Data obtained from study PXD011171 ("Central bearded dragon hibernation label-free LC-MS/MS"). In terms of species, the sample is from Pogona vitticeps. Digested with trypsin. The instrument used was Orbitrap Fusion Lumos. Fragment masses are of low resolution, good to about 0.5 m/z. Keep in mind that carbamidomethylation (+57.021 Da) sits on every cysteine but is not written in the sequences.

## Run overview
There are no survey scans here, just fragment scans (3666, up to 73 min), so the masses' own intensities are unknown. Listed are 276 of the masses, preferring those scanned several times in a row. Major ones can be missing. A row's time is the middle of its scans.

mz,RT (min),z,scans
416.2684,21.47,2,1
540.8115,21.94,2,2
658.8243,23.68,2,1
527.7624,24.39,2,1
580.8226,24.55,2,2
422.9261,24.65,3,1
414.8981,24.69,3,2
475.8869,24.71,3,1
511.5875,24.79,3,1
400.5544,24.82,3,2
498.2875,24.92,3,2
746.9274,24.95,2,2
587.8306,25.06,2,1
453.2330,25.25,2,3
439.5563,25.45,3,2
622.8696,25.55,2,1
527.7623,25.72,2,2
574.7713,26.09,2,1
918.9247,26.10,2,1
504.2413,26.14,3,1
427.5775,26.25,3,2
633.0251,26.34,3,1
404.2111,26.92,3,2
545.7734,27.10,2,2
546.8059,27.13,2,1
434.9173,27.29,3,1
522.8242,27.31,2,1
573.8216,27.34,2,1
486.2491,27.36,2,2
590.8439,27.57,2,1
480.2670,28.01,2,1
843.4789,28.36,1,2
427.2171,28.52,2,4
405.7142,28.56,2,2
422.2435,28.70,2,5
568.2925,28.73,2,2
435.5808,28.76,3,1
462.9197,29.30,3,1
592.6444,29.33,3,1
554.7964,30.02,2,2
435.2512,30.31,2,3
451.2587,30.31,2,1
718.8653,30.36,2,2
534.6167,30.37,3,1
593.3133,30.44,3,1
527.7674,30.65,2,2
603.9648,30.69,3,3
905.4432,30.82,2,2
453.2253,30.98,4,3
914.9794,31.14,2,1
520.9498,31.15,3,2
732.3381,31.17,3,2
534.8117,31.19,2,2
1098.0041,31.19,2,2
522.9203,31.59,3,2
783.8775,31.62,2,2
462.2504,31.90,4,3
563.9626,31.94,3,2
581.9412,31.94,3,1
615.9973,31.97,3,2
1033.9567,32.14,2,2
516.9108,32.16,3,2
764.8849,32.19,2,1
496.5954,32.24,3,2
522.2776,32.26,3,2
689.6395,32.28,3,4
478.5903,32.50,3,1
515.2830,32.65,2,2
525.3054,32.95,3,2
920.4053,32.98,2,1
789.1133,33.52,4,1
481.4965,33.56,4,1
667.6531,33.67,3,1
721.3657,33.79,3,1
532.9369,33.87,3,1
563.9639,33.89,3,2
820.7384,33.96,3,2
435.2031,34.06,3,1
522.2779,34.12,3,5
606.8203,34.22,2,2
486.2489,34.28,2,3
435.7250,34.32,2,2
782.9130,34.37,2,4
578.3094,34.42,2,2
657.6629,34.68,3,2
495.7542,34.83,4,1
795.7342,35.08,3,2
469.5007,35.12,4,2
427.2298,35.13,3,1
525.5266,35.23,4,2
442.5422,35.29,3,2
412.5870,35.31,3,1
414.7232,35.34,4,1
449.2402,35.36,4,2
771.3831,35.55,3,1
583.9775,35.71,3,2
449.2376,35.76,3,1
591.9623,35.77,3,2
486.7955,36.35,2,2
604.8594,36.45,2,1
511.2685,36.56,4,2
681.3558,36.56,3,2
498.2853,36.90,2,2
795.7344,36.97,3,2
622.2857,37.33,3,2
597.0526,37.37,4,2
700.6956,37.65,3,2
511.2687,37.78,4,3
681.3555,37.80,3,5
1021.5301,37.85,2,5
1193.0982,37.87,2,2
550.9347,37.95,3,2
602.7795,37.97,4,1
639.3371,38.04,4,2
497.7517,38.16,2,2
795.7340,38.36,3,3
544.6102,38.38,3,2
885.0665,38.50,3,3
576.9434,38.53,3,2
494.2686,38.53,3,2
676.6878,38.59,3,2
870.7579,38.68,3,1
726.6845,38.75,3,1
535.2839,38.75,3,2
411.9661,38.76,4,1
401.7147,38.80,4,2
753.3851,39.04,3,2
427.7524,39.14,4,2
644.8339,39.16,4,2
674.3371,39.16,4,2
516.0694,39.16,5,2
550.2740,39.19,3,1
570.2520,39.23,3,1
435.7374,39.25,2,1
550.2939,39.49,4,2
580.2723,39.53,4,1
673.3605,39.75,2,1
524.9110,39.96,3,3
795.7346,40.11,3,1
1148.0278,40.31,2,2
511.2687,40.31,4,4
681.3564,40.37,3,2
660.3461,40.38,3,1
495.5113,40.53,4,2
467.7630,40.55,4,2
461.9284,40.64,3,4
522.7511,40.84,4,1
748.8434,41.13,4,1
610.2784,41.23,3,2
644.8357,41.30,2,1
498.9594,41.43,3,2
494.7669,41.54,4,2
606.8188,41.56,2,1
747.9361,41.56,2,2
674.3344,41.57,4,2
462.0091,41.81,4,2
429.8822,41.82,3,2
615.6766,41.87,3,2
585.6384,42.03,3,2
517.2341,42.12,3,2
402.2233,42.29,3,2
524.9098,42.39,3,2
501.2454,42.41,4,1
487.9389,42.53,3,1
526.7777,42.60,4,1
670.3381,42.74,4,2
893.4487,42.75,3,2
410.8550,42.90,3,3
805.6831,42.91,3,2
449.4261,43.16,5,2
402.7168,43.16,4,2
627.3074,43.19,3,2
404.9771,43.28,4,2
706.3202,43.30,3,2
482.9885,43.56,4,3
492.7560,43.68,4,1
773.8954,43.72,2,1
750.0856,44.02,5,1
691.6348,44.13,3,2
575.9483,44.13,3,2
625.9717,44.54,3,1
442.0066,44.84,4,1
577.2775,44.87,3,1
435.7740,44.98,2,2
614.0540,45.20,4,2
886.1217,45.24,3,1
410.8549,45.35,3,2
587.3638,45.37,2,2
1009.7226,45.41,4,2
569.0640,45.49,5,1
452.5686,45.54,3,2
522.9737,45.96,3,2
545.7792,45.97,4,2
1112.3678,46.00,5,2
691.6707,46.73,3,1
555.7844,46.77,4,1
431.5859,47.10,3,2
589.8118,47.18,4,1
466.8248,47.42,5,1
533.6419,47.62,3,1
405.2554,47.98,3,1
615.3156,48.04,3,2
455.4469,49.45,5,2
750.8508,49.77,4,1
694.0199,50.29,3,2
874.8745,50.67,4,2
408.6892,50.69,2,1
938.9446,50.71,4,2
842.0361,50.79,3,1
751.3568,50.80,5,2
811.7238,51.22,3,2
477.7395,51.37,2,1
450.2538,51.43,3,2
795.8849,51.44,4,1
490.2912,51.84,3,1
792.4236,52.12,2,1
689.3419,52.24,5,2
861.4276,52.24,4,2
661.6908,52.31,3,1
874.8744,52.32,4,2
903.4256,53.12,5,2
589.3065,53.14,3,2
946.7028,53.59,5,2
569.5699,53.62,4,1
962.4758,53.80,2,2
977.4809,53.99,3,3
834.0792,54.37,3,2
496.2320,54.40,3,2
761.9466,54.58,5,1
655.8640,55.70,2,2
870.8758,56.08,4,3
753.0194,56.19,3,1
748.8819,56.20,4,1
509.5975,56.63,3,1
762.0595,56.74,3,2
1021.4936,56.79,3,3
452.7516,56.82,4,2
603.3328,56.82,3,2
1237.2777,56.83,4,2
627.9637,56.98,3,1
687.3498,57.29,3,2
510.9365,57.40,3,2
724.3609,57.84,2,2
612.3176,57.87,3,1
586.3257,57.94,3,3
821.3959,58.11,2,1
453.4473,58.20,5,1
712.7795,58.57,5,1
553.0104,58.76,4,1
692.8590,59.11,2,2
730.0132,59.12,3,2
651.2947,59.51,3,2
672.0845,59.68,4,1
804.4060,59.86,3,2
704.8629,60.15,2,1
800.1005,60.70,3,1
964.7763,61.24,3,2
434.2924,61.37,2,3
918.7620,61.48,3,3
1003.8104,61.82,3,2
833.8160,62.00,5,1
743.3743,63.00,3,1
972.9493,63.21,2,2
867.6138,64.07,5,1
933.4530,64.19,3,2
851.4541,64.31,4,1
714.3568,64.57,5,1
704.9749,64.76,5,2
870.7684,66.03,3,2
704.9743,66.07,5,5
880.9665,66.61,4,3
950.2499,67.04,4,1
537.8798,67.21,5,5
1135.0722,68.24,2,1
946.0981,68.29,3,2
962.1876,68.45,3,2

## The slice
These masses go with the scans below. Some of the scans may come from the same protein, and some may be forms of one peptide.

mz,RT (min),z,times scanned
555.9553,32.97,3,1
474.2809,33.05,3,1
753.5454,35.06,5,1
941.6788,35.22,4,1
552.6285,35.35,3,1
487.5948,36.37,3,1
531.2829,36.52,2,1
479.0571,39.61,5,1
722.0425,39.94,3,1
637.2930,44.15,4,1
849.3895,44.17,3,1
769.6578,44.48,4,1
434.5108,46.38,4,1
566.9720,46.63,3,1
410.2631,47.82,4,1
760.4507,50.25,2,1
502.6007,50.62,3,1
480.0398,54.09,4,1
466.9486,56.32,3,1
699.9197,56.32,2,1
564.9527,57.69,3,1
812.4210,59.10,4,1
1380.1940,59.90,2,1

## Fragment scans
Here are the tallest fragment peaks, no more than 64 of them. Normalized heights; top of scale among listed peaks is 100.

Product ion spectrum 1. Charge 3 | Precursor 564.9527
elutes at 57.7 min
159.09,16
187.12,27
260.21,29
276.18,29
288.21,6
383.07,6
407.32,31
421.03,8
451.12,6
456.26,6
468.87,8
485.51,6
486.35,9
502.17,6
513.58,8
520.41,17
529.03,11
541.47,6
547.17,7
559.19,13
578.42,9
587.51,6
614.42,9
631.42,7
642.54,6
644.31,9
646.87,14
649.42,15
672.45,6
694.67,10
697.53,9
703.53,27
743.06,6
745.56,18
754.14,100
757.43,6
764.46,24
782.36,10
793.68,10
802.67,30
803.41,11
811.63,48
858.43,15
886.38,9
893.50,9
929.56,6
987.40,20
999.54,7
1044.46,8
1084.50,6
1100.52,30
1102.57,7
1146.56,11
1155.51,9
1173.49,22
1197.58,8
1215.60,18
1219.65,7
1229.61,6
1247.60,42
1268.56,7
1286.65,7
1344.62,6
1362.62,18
Sequence: ADTLRDQEDEIFKL
Estimated confidence: high
Protein: LysM and putative peptidoglycan-binding domain-containing protein 1 (LYSMD1, A0A6J0U273)
Annotated peaks:
* 260.21 = y2
* 407.32 = y3
* 520.41 = y4
* 649.42 = y5
* 764.46 = y6
* 893.50 = y7
* 646.87 = y10++
* 703.53 = y11++
* 754.14 = y12++
* 811.63 = y13++
* 541.47 = y13+++
* 187.12 = b2
* 288.21 = b3
* 672.45 = b6
* 929.56 = b8
* 1044.46 = b9
* 1173.49 = b10
* 587.51 = b10++
* 1286.65 = b11
* 631.42 = y5-H2O
* 802.67 = y13-H2O++
* 456.26 = b8-H2O++
* 1155.51 = b10-H2O
* 578.42 = b10-H2O++
* 1268.56 = b11-H2O
* 159.09 = a2
* 559.19 = p-H2O+++

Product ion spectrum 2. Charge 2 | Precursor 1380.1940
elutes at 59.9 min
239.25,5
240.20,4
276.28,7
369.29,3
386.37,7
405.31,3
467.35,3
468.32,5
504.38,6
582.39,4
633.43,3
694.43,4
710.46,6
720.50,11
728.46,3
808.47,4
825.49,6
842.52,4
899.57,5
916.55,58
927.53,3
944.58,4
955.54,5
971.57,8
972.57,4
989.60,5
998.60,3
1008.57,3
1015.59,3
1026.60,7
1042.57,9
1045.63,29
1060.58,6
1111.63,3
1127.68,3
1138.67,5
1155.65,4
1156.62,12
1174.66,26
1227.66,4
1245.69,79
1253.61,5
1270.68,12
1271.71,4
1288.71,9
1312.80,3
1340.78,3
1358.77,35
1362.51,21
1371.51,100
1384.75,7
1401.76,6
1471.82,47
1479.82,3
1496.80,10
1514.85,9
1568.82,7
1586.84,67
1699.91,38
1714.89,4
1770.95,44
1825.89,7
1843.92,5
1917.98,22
Sequence: QKEVNENFAIDLIAEEPVSEVETR
Estimated confidence: high
Protein: NADH dehydrogenase [ubiquinone] iron-sulfur protein 6, mitochondrial (NDUFS6, A0A6J0TWA4)
Annotated peaks:
* 276.28 = y2
* 405.31 = y3
* 504.38 = y4
* 633.43 = y5
* 720.50 = y6
* 916.55 = y8
* 1045.63 = y9
* 1174.66 = y10
* 1245.69 = y11
* 1358.77 = y12
* 1471.82 = y13
* 1586.84 = y14
* 1699.91 = y15
* 1770.95 = y16
* 1917.98 = y17
* 386.37 = b3
* 728.46 = b6
* 842.52 = b7
* 989.60 = b8
* 1060.58 = b9
* 1288.71 = b11
* 1401.76 = b12
* 1514.85 = b13
* 1714.89 = b15
* 1843.92 = b16
* 899.57 = y8-NH3
* 1227.66 = y11-H2O
* 1340.78 = y12-H2O
* 239.25 = b2-H2O
* 369.29 = b3-NH3
* 467.35 = b4-H2O
* 468.32 = b4-NH3
* 582.39 = b5-NH3
* 710.46 = b6-H2O
* 825.49 = b7-NH3
* 971.57 = b8-H2O
* 1042.57 = b9-H2O
* 1155.65 = b10-H2O
* 1270.68 = b11-H2O
* 1384.75 = b12-NH3
* 1496.80 = b13-H2O
* 1825.89 = b16-H2O
* 1156.62 = b10-NH3 or y10-H2O
* 1371.51 = p-H2O++

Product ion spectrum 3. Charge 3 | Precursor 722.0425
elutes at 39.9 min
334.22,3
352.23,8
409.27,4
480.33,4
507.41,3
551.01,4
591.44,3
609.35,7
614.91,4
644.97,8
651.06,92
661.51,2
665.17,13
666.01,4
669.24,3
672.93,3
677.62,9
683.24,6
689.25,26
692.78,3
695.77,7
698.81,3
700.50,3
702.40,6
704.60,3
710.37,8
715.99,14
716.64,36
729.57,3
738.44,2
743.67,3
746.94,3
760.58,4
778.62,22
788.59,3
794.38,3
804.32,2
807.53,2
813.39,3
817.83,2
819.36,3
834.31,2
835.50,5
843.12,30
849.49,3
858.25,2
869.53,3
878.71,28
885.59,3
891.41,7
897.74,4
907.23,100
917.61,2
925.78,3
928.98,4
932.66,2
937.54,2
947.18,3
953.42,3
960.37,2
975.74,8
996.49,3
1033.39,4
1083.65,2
Sequence: VDHGAEIITQSPGRSSVASPR
Estimated confidence: high
Protein: Microtubule-associated protein (MAP2, A0A6J0SJ26)
Annotated peaks:
* 507.41 = y10++
* 551.01 = y11++
* 614.91 = y12++
* 665.17 = y13++
* 778.62 = y15++
* 843.12 = y16++
* 878.71 = y17++
* 907.23 = y18++
* 975.74 = y19++
* 651.06 = y19+++
* 689.25 = y20+++
* 352.23 = b3
* 409.27 = b4
* 480.33 = b5
* 609.35 = b6
* 835.50 = b8
* 334.22 = b3-H2O

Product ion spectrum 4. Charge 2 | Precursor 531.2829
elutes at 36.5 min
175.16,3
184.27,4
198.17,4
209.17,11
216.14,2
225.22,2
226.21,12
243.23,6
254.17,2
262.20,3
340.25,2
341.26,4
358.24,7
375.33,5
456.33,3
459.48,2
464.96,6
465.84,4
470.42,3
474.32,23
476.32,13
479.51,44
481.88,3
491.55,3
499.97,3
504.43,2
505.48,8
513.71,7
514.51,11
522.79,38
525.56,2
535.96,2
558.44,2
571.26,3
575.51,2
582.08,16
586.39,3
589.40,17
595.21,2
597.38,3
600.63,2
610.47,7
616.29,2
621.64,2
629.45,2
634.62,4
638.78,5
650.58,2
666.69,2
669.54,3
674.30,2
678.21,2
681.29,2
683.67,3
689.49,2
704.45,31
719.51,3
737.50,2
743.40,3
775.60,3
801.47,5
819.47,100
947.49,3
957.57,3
Sequence: NKDDLTLSR
Estimated confidence: high
Protein: Microtubule-associated protein (MAP2, A0A6J0SJ26)
Annotated peaks:
* 175.16 = y1
* 262.20 = y2
* 375.33 = y3
* 476.32 = y4
* 589.40 = y5
* 704.45 = y6
* 819.47 = y7
* 947.49 = y8
* 474.32 = y8++
* 243.23 = b2
* 586.39 = b5
* 801.47 = y7-H2O
* 225.22 = b2-H2O
* 226.21 = b2-NH3
* 340.25 = b3-H2O
* 341.26 = b3-NH3

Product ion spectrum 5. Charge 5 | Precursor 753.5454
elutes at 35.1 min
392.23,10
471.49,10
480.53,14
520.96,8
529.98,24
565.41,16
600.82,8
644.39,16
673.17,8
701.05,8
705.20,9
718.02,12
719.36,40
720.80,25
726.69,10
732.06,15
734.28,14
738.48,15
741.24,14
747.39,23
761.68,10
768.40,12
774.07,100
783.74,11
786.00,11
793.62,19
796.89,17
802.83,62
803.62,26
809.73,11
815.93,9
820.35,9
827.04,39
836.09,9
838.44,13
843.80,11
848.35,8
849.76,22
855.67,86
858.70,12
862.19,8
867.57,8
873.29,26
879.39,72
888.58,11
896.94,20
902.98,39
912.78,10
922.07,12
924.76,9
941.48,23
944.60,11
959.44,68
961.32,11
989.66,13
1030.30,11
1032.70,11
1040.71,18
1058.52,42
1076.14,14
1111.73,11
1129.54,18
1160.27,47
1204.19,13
Sequence: SASFHPSSSAVAASASPAATHQKPCCSHGKDHDSGTK
Estimated confidence: fairly high
Protein: Non-selective voltage-gated ion channel VDAC1 (VDAC1, A0A6J0TVI6)
Annotated peaks:
* 392.23 = y4
* 944.60 = y9
* 1040.71 = y18++
* 1076.14 = y19++
* 1111.73 = y20++
* 1160.27 = y21++
* 774.07 = y21+++
* 802.83 = y22+++
* 855.67 = y24+++
* 879.39 = y25+++
* 902.98 = y26+++
* 959.44 = b10
* 1058.52 = b11
* 529.98 = b11++
* 1129.54 = b12
* 565.41 = b12++
* 600.82 = b13++
* 644.39 = y6 or b14++

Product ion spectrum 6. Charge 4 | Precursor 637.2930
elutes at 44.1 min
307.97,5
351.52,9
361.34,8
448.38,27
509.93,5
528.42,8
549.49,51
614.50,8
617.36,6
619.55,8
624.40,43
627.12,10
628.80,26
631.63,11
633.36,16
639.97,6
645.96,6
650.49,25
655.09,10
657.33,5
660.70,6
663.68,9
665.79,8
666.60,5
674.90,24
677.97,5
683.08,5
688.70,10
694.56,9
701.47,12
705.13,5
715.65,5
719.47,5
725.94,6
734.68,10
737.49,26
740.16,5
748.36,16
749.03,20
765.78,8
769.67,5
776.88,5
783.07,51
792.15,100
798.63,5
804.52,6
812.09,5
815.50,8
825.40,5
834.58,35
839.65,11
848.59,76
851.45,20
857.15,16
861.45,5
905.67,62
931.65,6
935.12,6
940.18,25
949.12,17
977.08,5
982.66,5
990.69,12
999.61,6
Sequence: GMSADRERDENSFSLNSTTSSVR
Estimated confidence: high
Protein: Microtubule-associated protein (MAP2, A0A6J0SJ26)
Annotated peaks:
* 361.34 = y3
* 448.38 = y4
* 549.49 = y5
* 650.49 = y6
* 737.49 = y7
* 851.45 = y8
* 509.93 = b9++
* 631.63 = b11++
* 674.90 = b12++
* 748.36 = b13++
* 792.15 = b14++
* 848.59 = b15++
* 905.67 = b16++
* 949.12 = b17++
* 999.61 = b18++
* 783.07 = b14-H2O++
* 839.65 = b15-H2O++
* 940.18 = b17-H2O++
* 990.69 = b18-H2O++

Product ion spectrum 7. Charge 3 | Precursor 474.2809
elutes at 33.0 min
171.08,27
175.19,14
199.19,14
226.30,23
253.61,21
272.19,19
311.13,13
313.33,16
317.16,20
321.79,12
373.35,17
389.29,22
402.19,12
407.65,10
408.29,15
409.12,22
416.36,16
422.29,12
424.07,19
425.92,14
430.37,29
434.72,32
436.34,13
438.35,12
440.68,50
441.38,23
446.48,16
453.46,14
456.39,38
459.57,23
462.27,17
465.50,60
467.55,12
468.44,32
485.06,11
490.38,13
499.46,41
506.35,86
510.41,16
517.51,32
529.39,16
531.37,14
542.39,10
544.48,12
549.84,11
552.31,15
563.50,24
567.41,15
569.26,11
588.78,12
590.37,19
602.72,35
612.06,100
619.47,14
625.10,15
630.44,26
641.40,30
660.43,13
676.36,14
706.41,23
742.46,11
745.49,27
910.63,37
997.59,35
Sequence: TPPKSPATPKQLR
Estimated confidence: high
Protein: Microtubule-associated protein (MAP2, A0A6J0SJ26)
Annotated peaks:
* 175.19 = y1
* 416.36 = y3
* 544.48 = y4
* 641.40 = y5
* 742.46 = y6
* 407.65 = y7++
* 910.63 = y8
* 997.59 = y9
* 499.46 = y9++
* 563.50 = y10++
* 612.06 = y11++
* 660.43 = y12++
* 440.68 = y12+++
* 199.19 = b2
* 424.07 = b4
* 567.41 = b11++
* 171.08 = a2
* 468.44 = p-H2O+++

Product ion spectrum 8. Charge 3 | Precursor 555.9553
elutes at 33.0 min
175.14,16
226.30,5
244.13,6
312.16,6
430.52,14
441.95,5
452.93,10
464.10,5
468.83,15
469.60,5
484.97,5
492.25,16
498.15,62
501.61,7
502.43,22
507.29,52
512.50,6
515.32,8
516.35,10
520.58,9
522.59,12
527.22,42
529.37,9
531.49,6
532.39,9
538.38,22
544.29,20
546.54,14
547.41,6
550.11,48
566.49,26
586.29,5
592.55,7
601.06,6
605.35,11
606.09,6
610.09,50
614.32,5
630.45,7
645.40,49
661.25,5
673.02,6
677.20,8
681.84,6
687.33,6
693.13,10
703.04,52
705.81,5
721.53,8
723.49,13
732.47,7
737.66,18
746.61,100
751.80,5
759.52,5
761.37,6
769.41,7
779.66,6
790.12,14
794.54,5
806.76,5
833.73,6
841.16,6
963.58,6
Sequence: SSSDASKVTSRGAGLSR
Estimated confidence: high
Protein: Filamin-B isoform X1 (FLNB, A0A6J0U485)
Annotated peaks:
* 452.93 = y9++
* 502.43 = y10++
* 566.49 = y11++
* 610.09 = y12++
* 645.40 = y13++
* 790.12 = y16++
* 527.22 = y16+++
* 175.14 = y1 or b2
* 498.15 = y15+++ or b16+++
* 703.04 = y14++ or b15++
* 737.66 = b16-H2O++ or y15-H2O++
* 746.61 = y15++ or b16++
* 550.11 = p-H2O+++

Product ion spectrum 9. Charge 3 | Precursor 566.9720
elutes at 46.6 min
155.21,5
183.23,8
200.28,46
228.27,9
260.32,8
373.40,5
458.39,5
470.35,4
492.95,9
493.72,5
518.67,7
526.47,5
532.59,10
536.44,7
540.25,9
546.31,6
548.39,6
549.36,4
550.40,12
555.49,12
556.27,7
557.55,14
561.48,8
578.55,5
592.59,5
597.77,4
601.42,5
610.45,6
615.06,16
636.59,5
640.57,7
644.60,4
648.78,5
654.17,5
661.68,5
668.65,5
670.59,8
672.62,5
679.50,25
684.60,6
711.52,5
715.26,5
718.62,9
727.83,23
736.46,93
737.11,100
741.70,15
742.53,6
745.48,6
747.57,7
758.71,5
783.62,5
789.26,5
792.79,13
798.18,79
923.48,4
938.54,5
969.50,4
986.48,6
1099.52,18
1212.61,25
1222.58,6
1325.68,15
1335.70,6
Sequence: NINEDETRSPGILIK
Estimated confidence: high
Protein: Lethal(2) giant larvae protein homolog 1 isoform X1 (LLGL1, A0ABM5EZK6)
Annotated peaks:
* 260.32 = y2
* 373.40 = y3
* 640.57 = y6
* 492.95 = y9++
* 557.55 = y10++
* 615.06 = y11++
* 679.50 = y12++
* 736.46 = y13++
* 792.79 = y14++
* 228.27 = b2
* 715.26 = b6
* 526.47 = y5-NH3
* 200.28 = a2

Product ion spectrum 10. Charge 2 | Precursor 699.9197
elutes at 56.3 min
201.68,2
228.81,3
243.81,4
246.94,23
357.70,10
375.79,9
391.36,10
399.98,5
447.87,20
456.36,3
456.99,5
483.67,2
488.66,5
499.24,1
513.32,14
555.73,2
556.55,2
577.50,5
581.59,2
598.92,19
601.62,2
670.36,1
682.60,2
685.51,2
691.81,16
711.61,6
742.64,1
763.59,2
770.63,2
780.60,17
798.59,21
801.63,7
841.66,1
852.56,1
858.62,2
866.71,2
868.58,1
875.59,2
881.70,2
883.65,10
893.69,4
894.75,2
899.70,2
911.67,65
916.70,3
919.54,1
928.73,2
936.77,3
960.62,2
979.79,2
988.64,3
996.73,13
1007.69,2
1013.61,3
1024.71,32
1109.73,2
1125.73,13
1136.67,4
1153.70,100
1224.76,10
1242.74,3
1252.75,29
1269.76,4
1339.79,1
Sequence: RGVVADLSLIEVK
Estimated confidence: high
Protein: Microtubule-associated protein (MAP2, A0A6J0SJ26)
Annotated peaks:
* 488.66 = y4
* 801.63 = y7
* 916.70 = y8
* 1242.74 = y12
* 711.61 = b7
* 798.59 = b8
* 399.98 = b8++
* 911.67 = b9
* 456.36 = b9++
* 1024.71 = b10
* 1153.70 = b11
* 577.50 = b11++
* 1252.75 = b12
* 780.60 = b8-H2O
* 893.69 = b9-H2O
* 1136.67 = b11-NH3
* 883.65 = a9
* 996.73 = a10
* 1125.73 = a11
* 1224.76 = y12-H2O or a12

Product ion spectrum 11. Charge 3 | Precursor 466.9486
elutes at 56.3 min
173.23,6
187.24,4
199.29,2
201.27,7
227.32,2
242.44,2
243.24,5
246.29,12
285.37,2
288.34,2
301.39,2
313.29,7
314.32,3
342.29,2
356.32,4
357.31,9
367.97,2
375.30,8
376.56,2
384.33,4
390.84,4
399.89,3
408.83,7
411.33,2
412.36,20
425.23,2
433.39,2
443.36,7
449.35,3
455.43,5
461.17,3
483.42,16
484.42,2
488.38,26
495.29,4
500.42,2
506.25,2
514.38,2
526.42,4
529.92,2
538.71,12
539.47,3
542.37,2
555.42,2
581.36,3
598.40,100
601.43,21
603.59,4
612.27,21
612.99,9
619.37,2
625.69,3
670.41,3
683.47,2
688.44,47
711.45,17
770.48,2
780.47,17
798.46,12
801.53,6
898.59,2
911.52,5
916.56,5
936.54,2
The same neutral mass as scan 10, in a different charge state and at about the same time. The peaks in common include that scan's b7, b8, b8++, b9, y4, y7 and y8.
Sequence: RGVVADLSLIEVK
Estimated confidence: high
Protein: Microtubule-associated protein (MAP2, A0A6J0SJ26)
Annotated peaks:
* 246.29 = y2
* 375.30 = y3
* 488.38 = y4
* 601.43 = y5
* 301.39 = y5++
* 688.44 = y6
* 801.53 = y7
* 916.56 = y8
* 313.29 = b3
* 412.36 = b4
* 483.42 = b5
* 598.40 = b6
* 711.45 = b7
* 356.32 = b7++
* 798.46 = b8
* 399.89 = b8++
* 911.52 = b9
* 357.31 = y3-H2O
* 612.99 = y12-H2O++
* 581.36 = b6-NH3
* 780.47 = b8-H2O
* 384.33 = a4
* 484.42 = b5 isotope

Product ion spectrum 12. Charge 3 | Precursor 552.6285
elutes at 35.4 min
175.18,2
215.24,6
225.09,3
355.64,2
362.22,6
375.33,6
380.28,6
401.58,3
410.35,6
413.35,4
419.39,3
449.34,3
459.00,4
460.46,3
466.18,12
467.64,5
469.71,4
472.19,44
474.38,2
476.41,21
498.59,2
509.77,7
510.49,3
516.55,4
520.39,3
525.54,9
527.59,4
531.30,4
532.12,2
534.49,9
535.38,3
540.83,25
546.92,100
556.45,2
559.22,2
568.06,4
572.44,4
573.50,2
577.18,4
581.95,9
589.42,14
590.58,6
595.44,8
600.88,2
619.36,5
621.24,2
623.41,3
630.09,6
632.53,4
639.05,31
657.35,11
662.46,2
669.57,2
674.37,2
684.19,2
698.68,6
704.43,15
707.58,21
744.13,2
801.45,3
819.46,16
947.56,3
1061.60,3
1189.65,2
Compared with scan 4, this peptide measures about 594.31 Da heavier. Recurring here: that scan's y1, y3, y4, y5, y6, y7, y8 and y8++.
Sequence: ELHSKNKDDLTLSR
Estimated confidence: high
Protein: Microtubule-associated protein (MAP2, A0A6J0SJ26)
Annotated peaks:
* 175.18 = y1
* 375.33 = y3
* 476.41 = y4
* 589.42 = y5
* 704.43 = y6
* 819.46 = y7
* 947.56 = y8
* 474.38 = y8++
* 1061.60 = y9
* 531.30 = y9++
* 1189.65 = y10
* 639.05 = y11++
* 707.58 = y12++
* 472.19 = y12+++
* 380.28 = b3
* 419.39 = b7++
* 534.49 = b9++
* 572.44 = y5-NH3
* 801.45 = y7-H2O
* 362.22 = b3-H2O
* 449.34 = b4-H2O
* 525.54 = b9-H2O++
* 581.95 = b10-H2O++
* 215.24 = a2
* 546.92 = p-H2O+++
* 590.58 = y5 isotope

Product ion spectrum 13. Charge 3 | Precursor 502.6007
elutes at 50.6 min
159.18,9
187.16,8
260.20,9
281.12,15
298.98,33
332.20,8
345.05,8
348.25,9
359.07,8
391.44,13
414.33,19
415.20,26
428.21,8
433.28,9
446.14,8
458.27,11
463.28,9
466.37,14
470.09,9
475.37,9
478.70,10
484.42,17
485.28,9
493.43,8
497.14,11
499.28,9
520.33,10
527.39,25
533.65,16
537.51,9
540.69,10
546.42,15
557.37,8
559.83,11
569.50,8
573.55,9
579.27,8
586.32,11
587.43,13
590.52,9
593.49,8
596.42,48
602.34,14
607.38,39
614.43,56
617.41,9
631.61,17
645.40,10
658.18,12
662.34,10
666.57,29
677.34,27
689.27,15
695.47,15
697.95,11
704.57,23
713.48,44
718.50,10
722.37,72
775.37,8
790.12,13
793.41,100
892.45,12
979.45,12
Sequence: KGEVLSVADSEMLK
Estimated confidence: high
Protein: Microtubule-associated protein (MAP2, A0A6J0SJ26)
Annotated peaks:
* 260.20 = y2
* 391.44 = y3
* 520.33 = y4
* 607.38 = y5
* 722.37 = y6
* 793.41 = y7
* 892.45 = y8
* 979.45 = y9
* 596.42 = y11++
* 414.33 = b4
* 527.39 = b5
* 614.43 = b6
* 713.48 = b7
* 775.37 = y7-H2O
* 695.47 = b7-H2O
* 348.25 = b7-H2O++

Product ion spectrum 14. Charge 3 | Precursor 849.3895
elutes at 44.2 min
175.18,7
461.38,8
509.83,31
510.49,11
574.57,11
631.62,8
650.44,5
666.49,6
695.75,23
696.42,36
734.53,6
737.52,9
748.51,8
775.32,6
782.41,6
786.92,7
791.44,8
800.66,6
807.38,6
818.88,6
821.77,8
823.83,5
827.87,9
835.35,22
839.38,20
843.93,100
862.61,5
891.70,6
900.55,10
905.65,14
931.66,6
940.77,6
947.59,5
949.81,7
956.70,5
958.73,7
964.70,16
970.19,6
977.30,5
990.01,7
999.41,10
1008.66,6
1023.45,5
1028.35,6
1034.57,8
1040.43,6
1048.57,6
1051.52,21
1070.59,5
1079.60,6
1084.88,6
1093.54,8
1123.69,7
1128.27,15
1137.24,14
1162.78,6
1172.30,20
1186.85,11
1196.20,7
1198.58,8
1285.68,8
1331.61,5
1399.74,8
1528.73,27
Same neutral mass as scan 6, at another charge and at about the same time. Recurring here: that scan's b9++, b11++, b13++, b16++, b18++, y6 and y7.
Sequence: GMSADRERDENSFSLNSTTSSVR
Estimated confidence: high
Protein: Microtubule-associated protein (MAP2, A0A6J0SJ26)
Annotated peaks:
* 175.18 = y1
* 650.44 = y6
* 737.52 = y7
* 964.70 = y9
* 1051.52 = y10
* 1198.58 = y11
* 1285.68 = y12
* 1399.74 = y13
* 1528.73 = y14
* 900.55 = y16++
* 695.75 = y18+++
* 509.83 = b9++
* 574.57 = b10++
* 631.62 = b11++
* 748.51 = b13++
* 905.65 = b16++
* 999.41 = b18++
* 1093.54 = b20++
* 1137.24 = b21++
* 1186.85 = b22++
* 947.59 = y9-NH3
* 1331.61 = b12-NH3
* 839.38 = b15-H2O++
* 1128.27 = b21-H2O++

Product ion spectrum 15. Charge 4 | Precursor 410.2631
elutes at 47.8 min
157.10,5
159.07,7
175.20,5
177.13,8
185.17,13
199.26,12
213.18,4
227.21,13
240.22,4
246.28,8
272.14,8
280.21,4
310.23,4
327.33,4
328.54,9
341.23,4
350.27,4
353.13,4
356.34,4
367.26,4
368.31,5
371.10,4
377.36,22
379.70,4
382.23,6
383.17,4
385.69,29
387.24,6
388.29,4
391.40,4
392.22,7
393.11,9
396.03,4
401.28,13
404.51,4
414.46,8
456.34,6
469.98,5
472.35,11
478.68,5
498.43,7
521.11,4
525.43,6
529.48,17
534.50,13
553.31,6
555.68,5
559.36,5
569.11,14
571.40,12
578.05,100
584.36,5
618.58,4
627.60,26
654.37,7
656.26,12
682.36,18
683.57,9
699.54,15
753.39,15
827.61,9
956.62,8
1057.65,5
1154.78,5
Sequence: SAILVPTEKKVAIIR
Estimated confidence: high
Protein: Microtubule-associated protein (MAP2, A0A6J0SJ26)
Annotated peaks:
* 175.20 = y1
* 401.28 = y3
* 472.35 = y4
* 571.40 = y5
* 699.54 = y6
* 350.27 = y6++
* 827.61 = y7
* 414.46 = y7++
* 956.62 = y8
* 1057.65 = y9
* 529.48 = y9++
* 1154.78 = y10
* 578.05 = y10++
* 385.69 = y10+++
* 627.60 = y11++
* 159.07 = b2
* 272.14 = b3
* 682.36 = b7
* 534.50 = b10++
* 157.10 = y1-H2O
* 569.11 = y10-H2O++
* 367.26 = b4-H2O

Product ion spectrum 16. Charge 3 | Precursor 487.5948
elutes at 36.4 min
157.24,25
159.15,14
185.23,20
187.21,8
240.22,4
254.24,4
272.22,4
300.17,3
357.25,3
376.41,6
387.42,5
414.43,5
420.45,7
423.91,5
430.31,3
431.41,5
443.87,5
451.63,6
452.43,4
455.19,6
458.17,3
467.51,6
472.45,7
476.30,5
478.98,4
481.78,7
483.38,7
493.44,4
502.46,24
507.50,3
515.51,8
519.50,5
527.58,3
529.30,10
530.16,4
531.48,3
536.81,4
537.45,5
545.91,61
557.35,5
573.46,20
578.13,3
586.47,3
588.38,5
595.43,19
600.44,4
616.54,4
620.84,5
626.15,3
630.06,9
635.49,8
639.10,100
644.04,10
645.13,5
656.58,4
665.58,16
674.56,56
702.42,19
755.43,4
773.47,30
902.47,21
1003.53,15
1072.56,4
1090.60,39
Sequence: LASVSTEAEAAQRK
Estimated confidence: high
Protein: Microtubule-associated protein (MAP2, A0A6J0SJ26)
Annotated peaks:
* 431.41 = y3
* 573.46 = y5
* 702.42 = y6
* 773.47 = y7
* 387.42 = y7++
* 902.47 = y8
* 1003.53 = y9
* 1090.60 = y10
* 545.91 = y10++
* 595.43 = y11++
* 639.10 = y12++
* 674.56 = y13++
* 185.23 = b2
* 272.22 = b3
* 755.43 = y7-H2O
* 1072.56 = y10-H2O
* 630.06 = y12-H2O++
* 665.58 = y13-H2O++
* 254.24 = b3-H2O
* 157.24 = a2
* 430.31 = a5
* 502.46 = y9++ or y4

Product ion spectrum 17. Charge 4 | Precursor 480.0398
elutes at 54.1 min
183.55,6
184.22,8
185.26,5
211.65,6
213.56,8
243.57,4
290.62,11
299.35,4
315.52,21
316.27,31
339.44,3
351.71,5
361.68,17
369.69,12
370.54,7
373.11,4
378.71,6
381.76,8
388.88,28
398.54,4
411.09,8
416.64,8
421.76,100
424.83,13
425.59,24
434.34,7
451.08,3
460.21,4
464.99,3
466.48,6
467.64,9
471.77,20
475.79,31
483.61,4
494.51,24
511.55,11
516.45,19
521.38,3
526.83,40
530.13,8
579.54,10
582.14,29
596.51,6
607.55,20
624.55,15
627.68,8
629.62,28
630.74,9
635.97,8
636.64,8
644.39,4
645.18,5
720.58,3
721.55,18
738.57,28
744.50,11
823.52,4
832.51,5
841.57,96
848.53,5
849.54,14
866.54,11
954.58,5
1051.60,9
Sequence: QLRLINQPLPDLKNVR
Estimated confidence: high
Protein: Microtubule-associated protein (MAP2, A0A6J0SJ26)
Annotated peaks:
* 516.45 = y4
* 629.62 = y5
* 315.52 = y5++
* 744.50 = y6
* 841.57 = y7
* 954.58 = y8
* 1051.60 = y9
* 511.55 = b4
* 624.55 = b5
* 738.57 = b6
* 866.54 = b7
* 645.18 = b11++
* 823.52 = y7-H2O
* 607.55 = b5-NH3
* 720.58 = b6-H2O
* 721.55 = b6-NH3
* 848.53 = b7-H2O
* 849.54 = b7-NH3
* 635.97 = b11-H2O++
* 475.79 = p-H2O++++
* 630.74 = y5 isotope

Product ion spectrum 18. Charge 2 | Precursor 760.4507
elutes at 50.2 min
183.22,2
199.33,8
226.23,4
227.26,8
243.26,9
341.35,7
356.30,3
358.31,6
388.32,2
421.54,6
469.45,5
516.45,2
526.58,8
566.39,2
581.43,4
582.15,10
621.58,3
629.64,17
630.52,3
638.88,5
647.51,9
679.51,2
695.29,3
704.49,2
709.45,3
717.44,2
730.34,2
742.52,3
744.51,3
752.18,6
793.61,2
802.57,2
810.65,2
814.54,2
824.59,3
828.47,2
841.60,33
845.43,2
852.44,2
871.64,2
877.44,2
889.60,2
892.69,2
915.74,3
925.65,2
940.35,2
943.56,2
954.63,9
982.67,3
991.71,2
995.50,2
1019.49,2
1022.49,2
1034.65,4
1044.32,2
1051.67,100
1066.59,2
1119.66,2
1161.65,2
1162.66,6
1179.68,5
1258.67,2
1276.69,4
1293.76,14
Compared with scan 17, this peptide measures about 397.24 Da lighter. Recurring here: that scan's y4, y5, y6, y7, y8 and y9. Moved by the same mass: scan 17's b5 to 227.26 (b2 here), b6 to 341.35 (b3 here), b7 to 469.45 (b4 here).
Sequence: LINQPLPDLKNVR
Estimated confidence: high
Protein: Microtubule-associated protein (MAP2, A0A6J0SJ26)
Annotated peaks:
* 388.32 = y3
* 516.45 = y4
* 629.64 = y5
* 744.51 = y6
* 841.60 = y7
* 421.54 = y7++
* 954.63 = y8
* 1051.67 = y9
* 526.58 = y9++
* 1179.68 = y10
* 1293.76 = y11
* 647.51 = y11++
* 227.26 = b2
* 341.35 = b3
* 469.45 = b4
* 566.39 = b5
* 679.51 = b6
* 824.59 = y7-NH3
* 1034.65 = y9-NH3
* 1162.66 = y10-NH3
* 581.43 = y10-H2O++
* 1276.69 = y11-NH3
* 199.33 = a2
* 630.52 = y5 isotope

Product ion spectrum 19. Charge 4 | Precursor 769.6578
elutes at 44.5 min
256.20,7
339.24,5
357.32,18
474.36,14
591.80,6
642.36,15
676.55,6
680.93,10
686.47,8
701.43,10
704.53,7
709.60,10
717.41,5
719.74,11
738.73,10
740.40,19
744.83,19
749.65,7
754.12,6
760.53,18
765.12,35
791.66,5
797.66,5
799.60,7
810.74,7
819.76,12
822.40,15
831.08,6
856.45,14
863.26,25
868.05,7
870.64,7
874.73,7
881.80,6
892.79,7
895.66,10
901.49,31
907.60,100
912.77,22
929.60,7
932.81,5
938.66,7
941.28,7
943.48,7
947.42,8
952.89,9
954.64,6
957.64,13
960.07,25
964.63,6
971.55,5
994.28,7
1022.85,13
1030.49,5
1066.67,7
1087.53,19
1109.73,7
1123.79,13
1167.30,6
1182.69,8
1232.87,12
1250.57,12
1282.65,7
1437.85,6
Sequence: TPGTPGTPSYSRTPHTPGTPKSAILVPTEK
Estimated confidence: high
Protein: Microtubule-associated protein (MAP2, A0A6J0SJ26)
Annotated peaks:
* 474.36 = y4
* 686.47 = y6
* 799.60 = y7
* 870.64 = y8
* 957.64 = y9
* 1182.69 = y11
* 642.36 = y12++
* 1437.85 = y14
* 719.74 = y14++
* 1232.87 = y23++
* 822.40 = y23+++
* 907.60 = y26+++
* 960.07 = y28+++
* 256.20 = b3
* 357.32 = b4
* 709.60 = b8
* 819.76 = b16++
* 901.49 = y26-H2O+++
* 339.24 = b4-H2O
* 760.53 = b15-H2O++
* 938.66 = b19-H2O++
* 765.12 = p-H2O++++

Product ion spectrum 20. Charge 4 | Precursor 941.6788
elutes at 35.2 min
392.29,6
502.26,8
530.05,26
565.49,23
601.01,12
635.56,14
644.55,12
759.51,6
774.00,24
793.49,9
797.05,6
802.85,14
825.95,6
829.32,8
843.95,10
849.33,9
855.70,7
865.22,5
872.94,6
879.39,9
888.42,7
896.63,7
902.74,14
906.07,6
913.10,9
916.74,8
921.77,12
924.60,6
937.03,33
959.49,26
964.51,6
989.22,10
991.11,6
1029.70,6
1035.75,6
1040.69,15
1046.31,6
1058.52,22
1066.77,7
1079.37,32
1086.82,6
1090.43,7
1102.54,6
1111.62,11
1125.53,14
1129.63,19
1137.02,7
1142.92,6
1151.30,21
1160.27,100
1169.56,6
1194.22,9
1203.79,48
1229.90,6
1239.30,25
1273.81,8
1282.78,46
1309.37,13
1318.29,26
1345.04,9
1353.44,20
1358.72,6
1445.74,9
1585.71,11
The same neutral mass as scan 5, at another charge and at about the same time. Shared peaks include that scan's b12++, b13++, y4, y18++, y21++, y21+++, y22+++ and y25+++.
Sequence: SASFHPSSSAVAASASPAATHQKPCCSHGKDHDSGTK
Estimated confidence: high
Protein: Non-selective voltage-gated ion channel VDAC1 (VDAC1, A0A6J0TVI6)
Annotated peaks:
* 392.29 = y4
* 1585.71 = y14
* 793.49 = y14++
* 1040.69 = y18++
* 1160.27 = y21++
* 774.00 = y21+++
* 1203.79 = y22++
* 802.85 = y22+++
* 1239.30 = y23++
* 1282.78 = y24++
* 1318.29 = y25++
* 879.39 = y25+++
* 888.42 = b9
* 959.49 = b10
* 1058.52 = b11
* 530.05 = b11++
* 1129.63 = b12
* 565.49 = b12++
* 601.01 = b13++
* 1358.72 = b15
* 1445.74 = b16
* 1102.54 = y20-H2O++
* 1151.30 = y21-H2O++
* 1273.81 = y24-H2O++
* 1309.37 = y25-H2O++
* 502.26 = a5
* 644.55 = b14++ or y6
* 1111.62 = y20++ or b12-H2O
* 937.03 = p-H2O++++

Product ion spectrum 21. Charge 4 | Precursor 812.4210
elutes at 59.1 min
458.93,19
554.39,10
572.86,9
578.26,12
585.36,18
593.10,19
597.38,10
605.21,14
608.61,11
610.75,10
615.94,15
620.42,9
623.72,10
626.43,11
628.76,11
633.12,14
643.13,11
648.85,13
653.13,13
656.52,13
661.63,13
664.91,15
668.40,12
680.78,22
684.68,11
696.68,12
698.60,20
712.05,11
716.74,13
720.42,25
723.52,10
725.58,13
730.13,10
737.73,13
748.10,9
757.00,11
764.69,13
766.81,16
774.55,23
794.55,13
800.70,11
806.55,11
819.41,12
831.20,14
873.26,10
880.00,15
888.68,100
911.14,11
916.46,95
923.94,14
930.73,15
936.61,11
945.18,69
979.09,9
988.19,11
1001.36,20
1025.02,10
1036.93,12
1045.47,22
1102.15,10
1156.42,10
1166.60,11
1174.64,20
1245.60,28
Compared with scan 2, this peptide measures about 487.28 Da heavier. Recurring here: that scan's y5, y6, y8, y9, y10 and y11.
Sequence: FIARQKEVNENFAIDLIAEEPVSEVETR
Estimated confidence: high
Protein: NADH dehydrogenase [ubiquinone] iron-sulfur protein 6, mitochondrial (NDUFS6, A0A6J0TWA4)
Annotated peaks:
* 633.12 = y5
* 720.42 = y6
* 819.41 = y7
* 916.46 = y8
* 1045.47 = y9
* 1174.64 = y10
* 1245.60 = y11
* 608.61 = b10++
* 774.55 = b13++
* 831.20 = b14++
* 888.68 = b15++
* 945.18 = b16++

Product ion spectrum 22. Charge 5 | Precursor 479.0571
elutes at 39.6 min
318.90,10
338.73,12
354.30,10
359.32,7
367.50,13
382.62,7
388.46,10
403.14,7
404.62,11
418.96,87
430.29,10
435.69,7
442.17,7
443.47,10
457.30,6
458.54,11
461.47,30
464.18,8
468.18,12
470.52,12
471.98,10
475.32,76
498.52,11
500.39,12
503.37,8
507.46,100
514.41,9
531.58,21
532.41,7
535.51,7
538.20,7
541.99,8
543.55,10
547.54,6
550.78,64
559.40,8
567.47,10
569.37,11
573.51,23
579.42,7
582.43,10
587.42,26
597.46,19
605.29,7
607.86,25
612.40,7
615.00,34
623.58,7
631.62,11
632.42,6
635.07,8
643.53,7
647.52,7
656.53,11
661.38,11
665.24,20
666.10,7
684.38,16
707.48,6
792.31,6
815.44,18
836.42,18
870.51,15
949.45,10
Against scan 3, the neutral mass is about 227.14 Da heavier. Shared peaks include that scan's y10++, y11++, y12++ and y13++. Shifted by that mass: scan 3's b3 to 579.42 (b5 here), b6 to 836.42 (b8 here).
Sequence: ARVDHGAEIITQSPGRSSVASPR
Estimated confidence: high
Protein: Microtubule-associated protein (MAP2, A0A6J0SJ26)
Annotated peaks:
* 359.32 = y3
* 430.29 = y4
* 507.46 = y10++
* 550.78 = y11++
* 615.00 = y12++
* 665.24 = y13++
* 442.17 = b4
* 579.42 = b5
* 318.90 = b6++
* 354.30 = b7++
* 836.42 = b8
* 418.96 = b8++
* 949.45 = b9
* 582.43 = b11++
* 573.51 = b11-H2O++

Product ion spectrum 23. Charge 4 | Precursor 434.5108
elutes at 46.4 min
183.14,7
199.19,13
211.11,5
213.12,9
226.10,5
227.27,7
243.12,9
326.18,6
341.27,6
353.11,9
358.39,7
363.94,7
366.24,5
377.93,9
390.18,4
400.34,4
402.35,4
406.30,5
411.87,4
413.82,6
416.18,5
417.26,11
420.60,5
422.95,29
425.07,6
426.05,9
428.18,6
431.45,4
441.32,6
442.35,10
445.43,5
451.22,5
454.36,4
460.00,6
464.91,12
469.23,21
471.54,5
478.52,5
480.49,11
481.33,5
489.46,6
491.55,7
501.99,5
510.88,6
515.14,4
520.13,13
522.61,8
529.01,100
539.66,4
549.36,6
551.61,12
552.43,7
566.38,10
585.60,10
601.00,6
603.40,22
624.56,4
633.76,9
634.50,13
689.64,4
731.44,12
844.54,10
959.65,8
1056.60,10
Against scan 18, this peptide measures about 215.13 Da heavier. Recurring here: that scan's b2, b3, b4 and b5. Moved by the same mass: that scan's y3 to 603.40 (y5 here), y4 to 731.44 (y6 here), y5 to 844.54 (y7 here), y6 to 959.65 (y8 here), y7 to 1056.60 (y9 here).
Sequence: LINQPLPDLKNVRSK
Estimated confidence: high
Protein: Microtubule-associated protein (MAP2, A0A6J0SJ26)
Annotated peaks:
* 390.18 = y3
* 489.46 = y4
* 603.40 = y5
* 731.44 = y6
* 366.24 = y6++
* 844.54 = y7
* 422.95 = y7++
* 959.65 = y8
* 480.49 = y8++
* 1056.60 = y9
* 529.01 = y9++
* 353.11 = y9+++
* 585.60 = y10++
* 633.76 = y11++
* 227.27 = b2
* 341.27 = b3
* 469.23 = b4
* 566.38 = b5
* 451.22 = b4-H2O
* 549.36 = b5-NH3
* 199.19 = a2
* 441.32 = a4

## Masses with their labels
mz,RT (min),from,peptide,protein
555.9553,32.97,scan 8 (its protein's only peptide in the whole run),SSSDASKVTSRGAGLSR,FLNB (rests on one peptide)
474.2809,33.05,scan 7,TPPKSPATPKQLR,MAP2
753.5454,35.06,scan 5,SASFHPSSSAVAASASPAATHQKPCCSHGKDHDSGTK,VDAC1
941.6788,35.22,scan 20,SASFHPSSSAVAASASPAATHQKPCCSHGKDHDSGTK,VDAC1
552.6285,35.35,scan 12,ELHSKNKDDLTLSR,MAP2
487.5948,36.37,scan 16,LASVSTEAEAAQRK,MAP2
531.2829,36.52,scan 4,NKDDLTLSR,MAP2
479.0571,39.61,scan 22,ARVDHGAEIITQSPGRSSVASPR,MAP2
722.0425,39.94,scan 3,VDHGAEIITQSPGRSSVASPR,MAP2
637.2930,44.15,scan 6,GMSADRERDENSFSLNSTTSSVR,MAP2
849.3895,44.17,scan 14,GMSADRERDENSFSLNSTTSSVR,MAP2
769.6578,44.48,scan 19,TPGTPGTPSYSRTPHTPGTPKSAILVPTEK,MAP2
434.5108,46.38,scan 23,LINQPLPDLKNVRSK,MAP2
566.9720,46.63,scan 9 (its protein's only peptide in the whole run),NINEDETRSPGILIK,LLGL1 (rests on one peptide)
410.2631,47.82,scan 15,SAILVPTEKKVAIIR,MAP2
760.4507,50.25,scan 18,LINQPLPDLKNVR,MAP2
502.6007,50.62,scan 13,KGEVLSVADSEMLK,MAP2
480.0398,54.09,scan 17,QLRLINQPLPDLKNVR,MAP2
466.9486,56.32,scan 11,RGVVADLSLIEVK,MAP2
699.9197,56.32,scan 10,RGVVADLSLIEVK,MAP2
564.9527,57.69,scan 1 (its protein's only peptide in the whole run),ADTLRDQEDEIFKL,LYSMD1 (rests on one peptide)
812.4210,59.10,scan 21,FIARQKEVNENFAIDLIAEEPVSEVETR,NDUFS6
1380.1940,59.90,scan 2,QKEVNENFAIDLIAEEPVSEVETR,NDUFS6

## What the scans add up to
- Scans 2 and 21: 2 peptides of NADH dehydrogenase [ubiquinone] iron-sulfur protein 6, mitochondrial (NDUFS6, A0A6J0TWA4). These scans cover residues 64-91 of its 133 residues.
- Scans 3, 4, 6, 7, 10, 11, 12, 13, 14, 15, 16, 17, 18, 19, 22 and 23: 14 peptides of Microtubule-associated protein (MAP2, A0A6J0SJ26). These scans cover residues 606-619, 734-747, 880-893, 963-975, 1675-1697, 1737-1800 and 1925-1947 of its 1982 residues.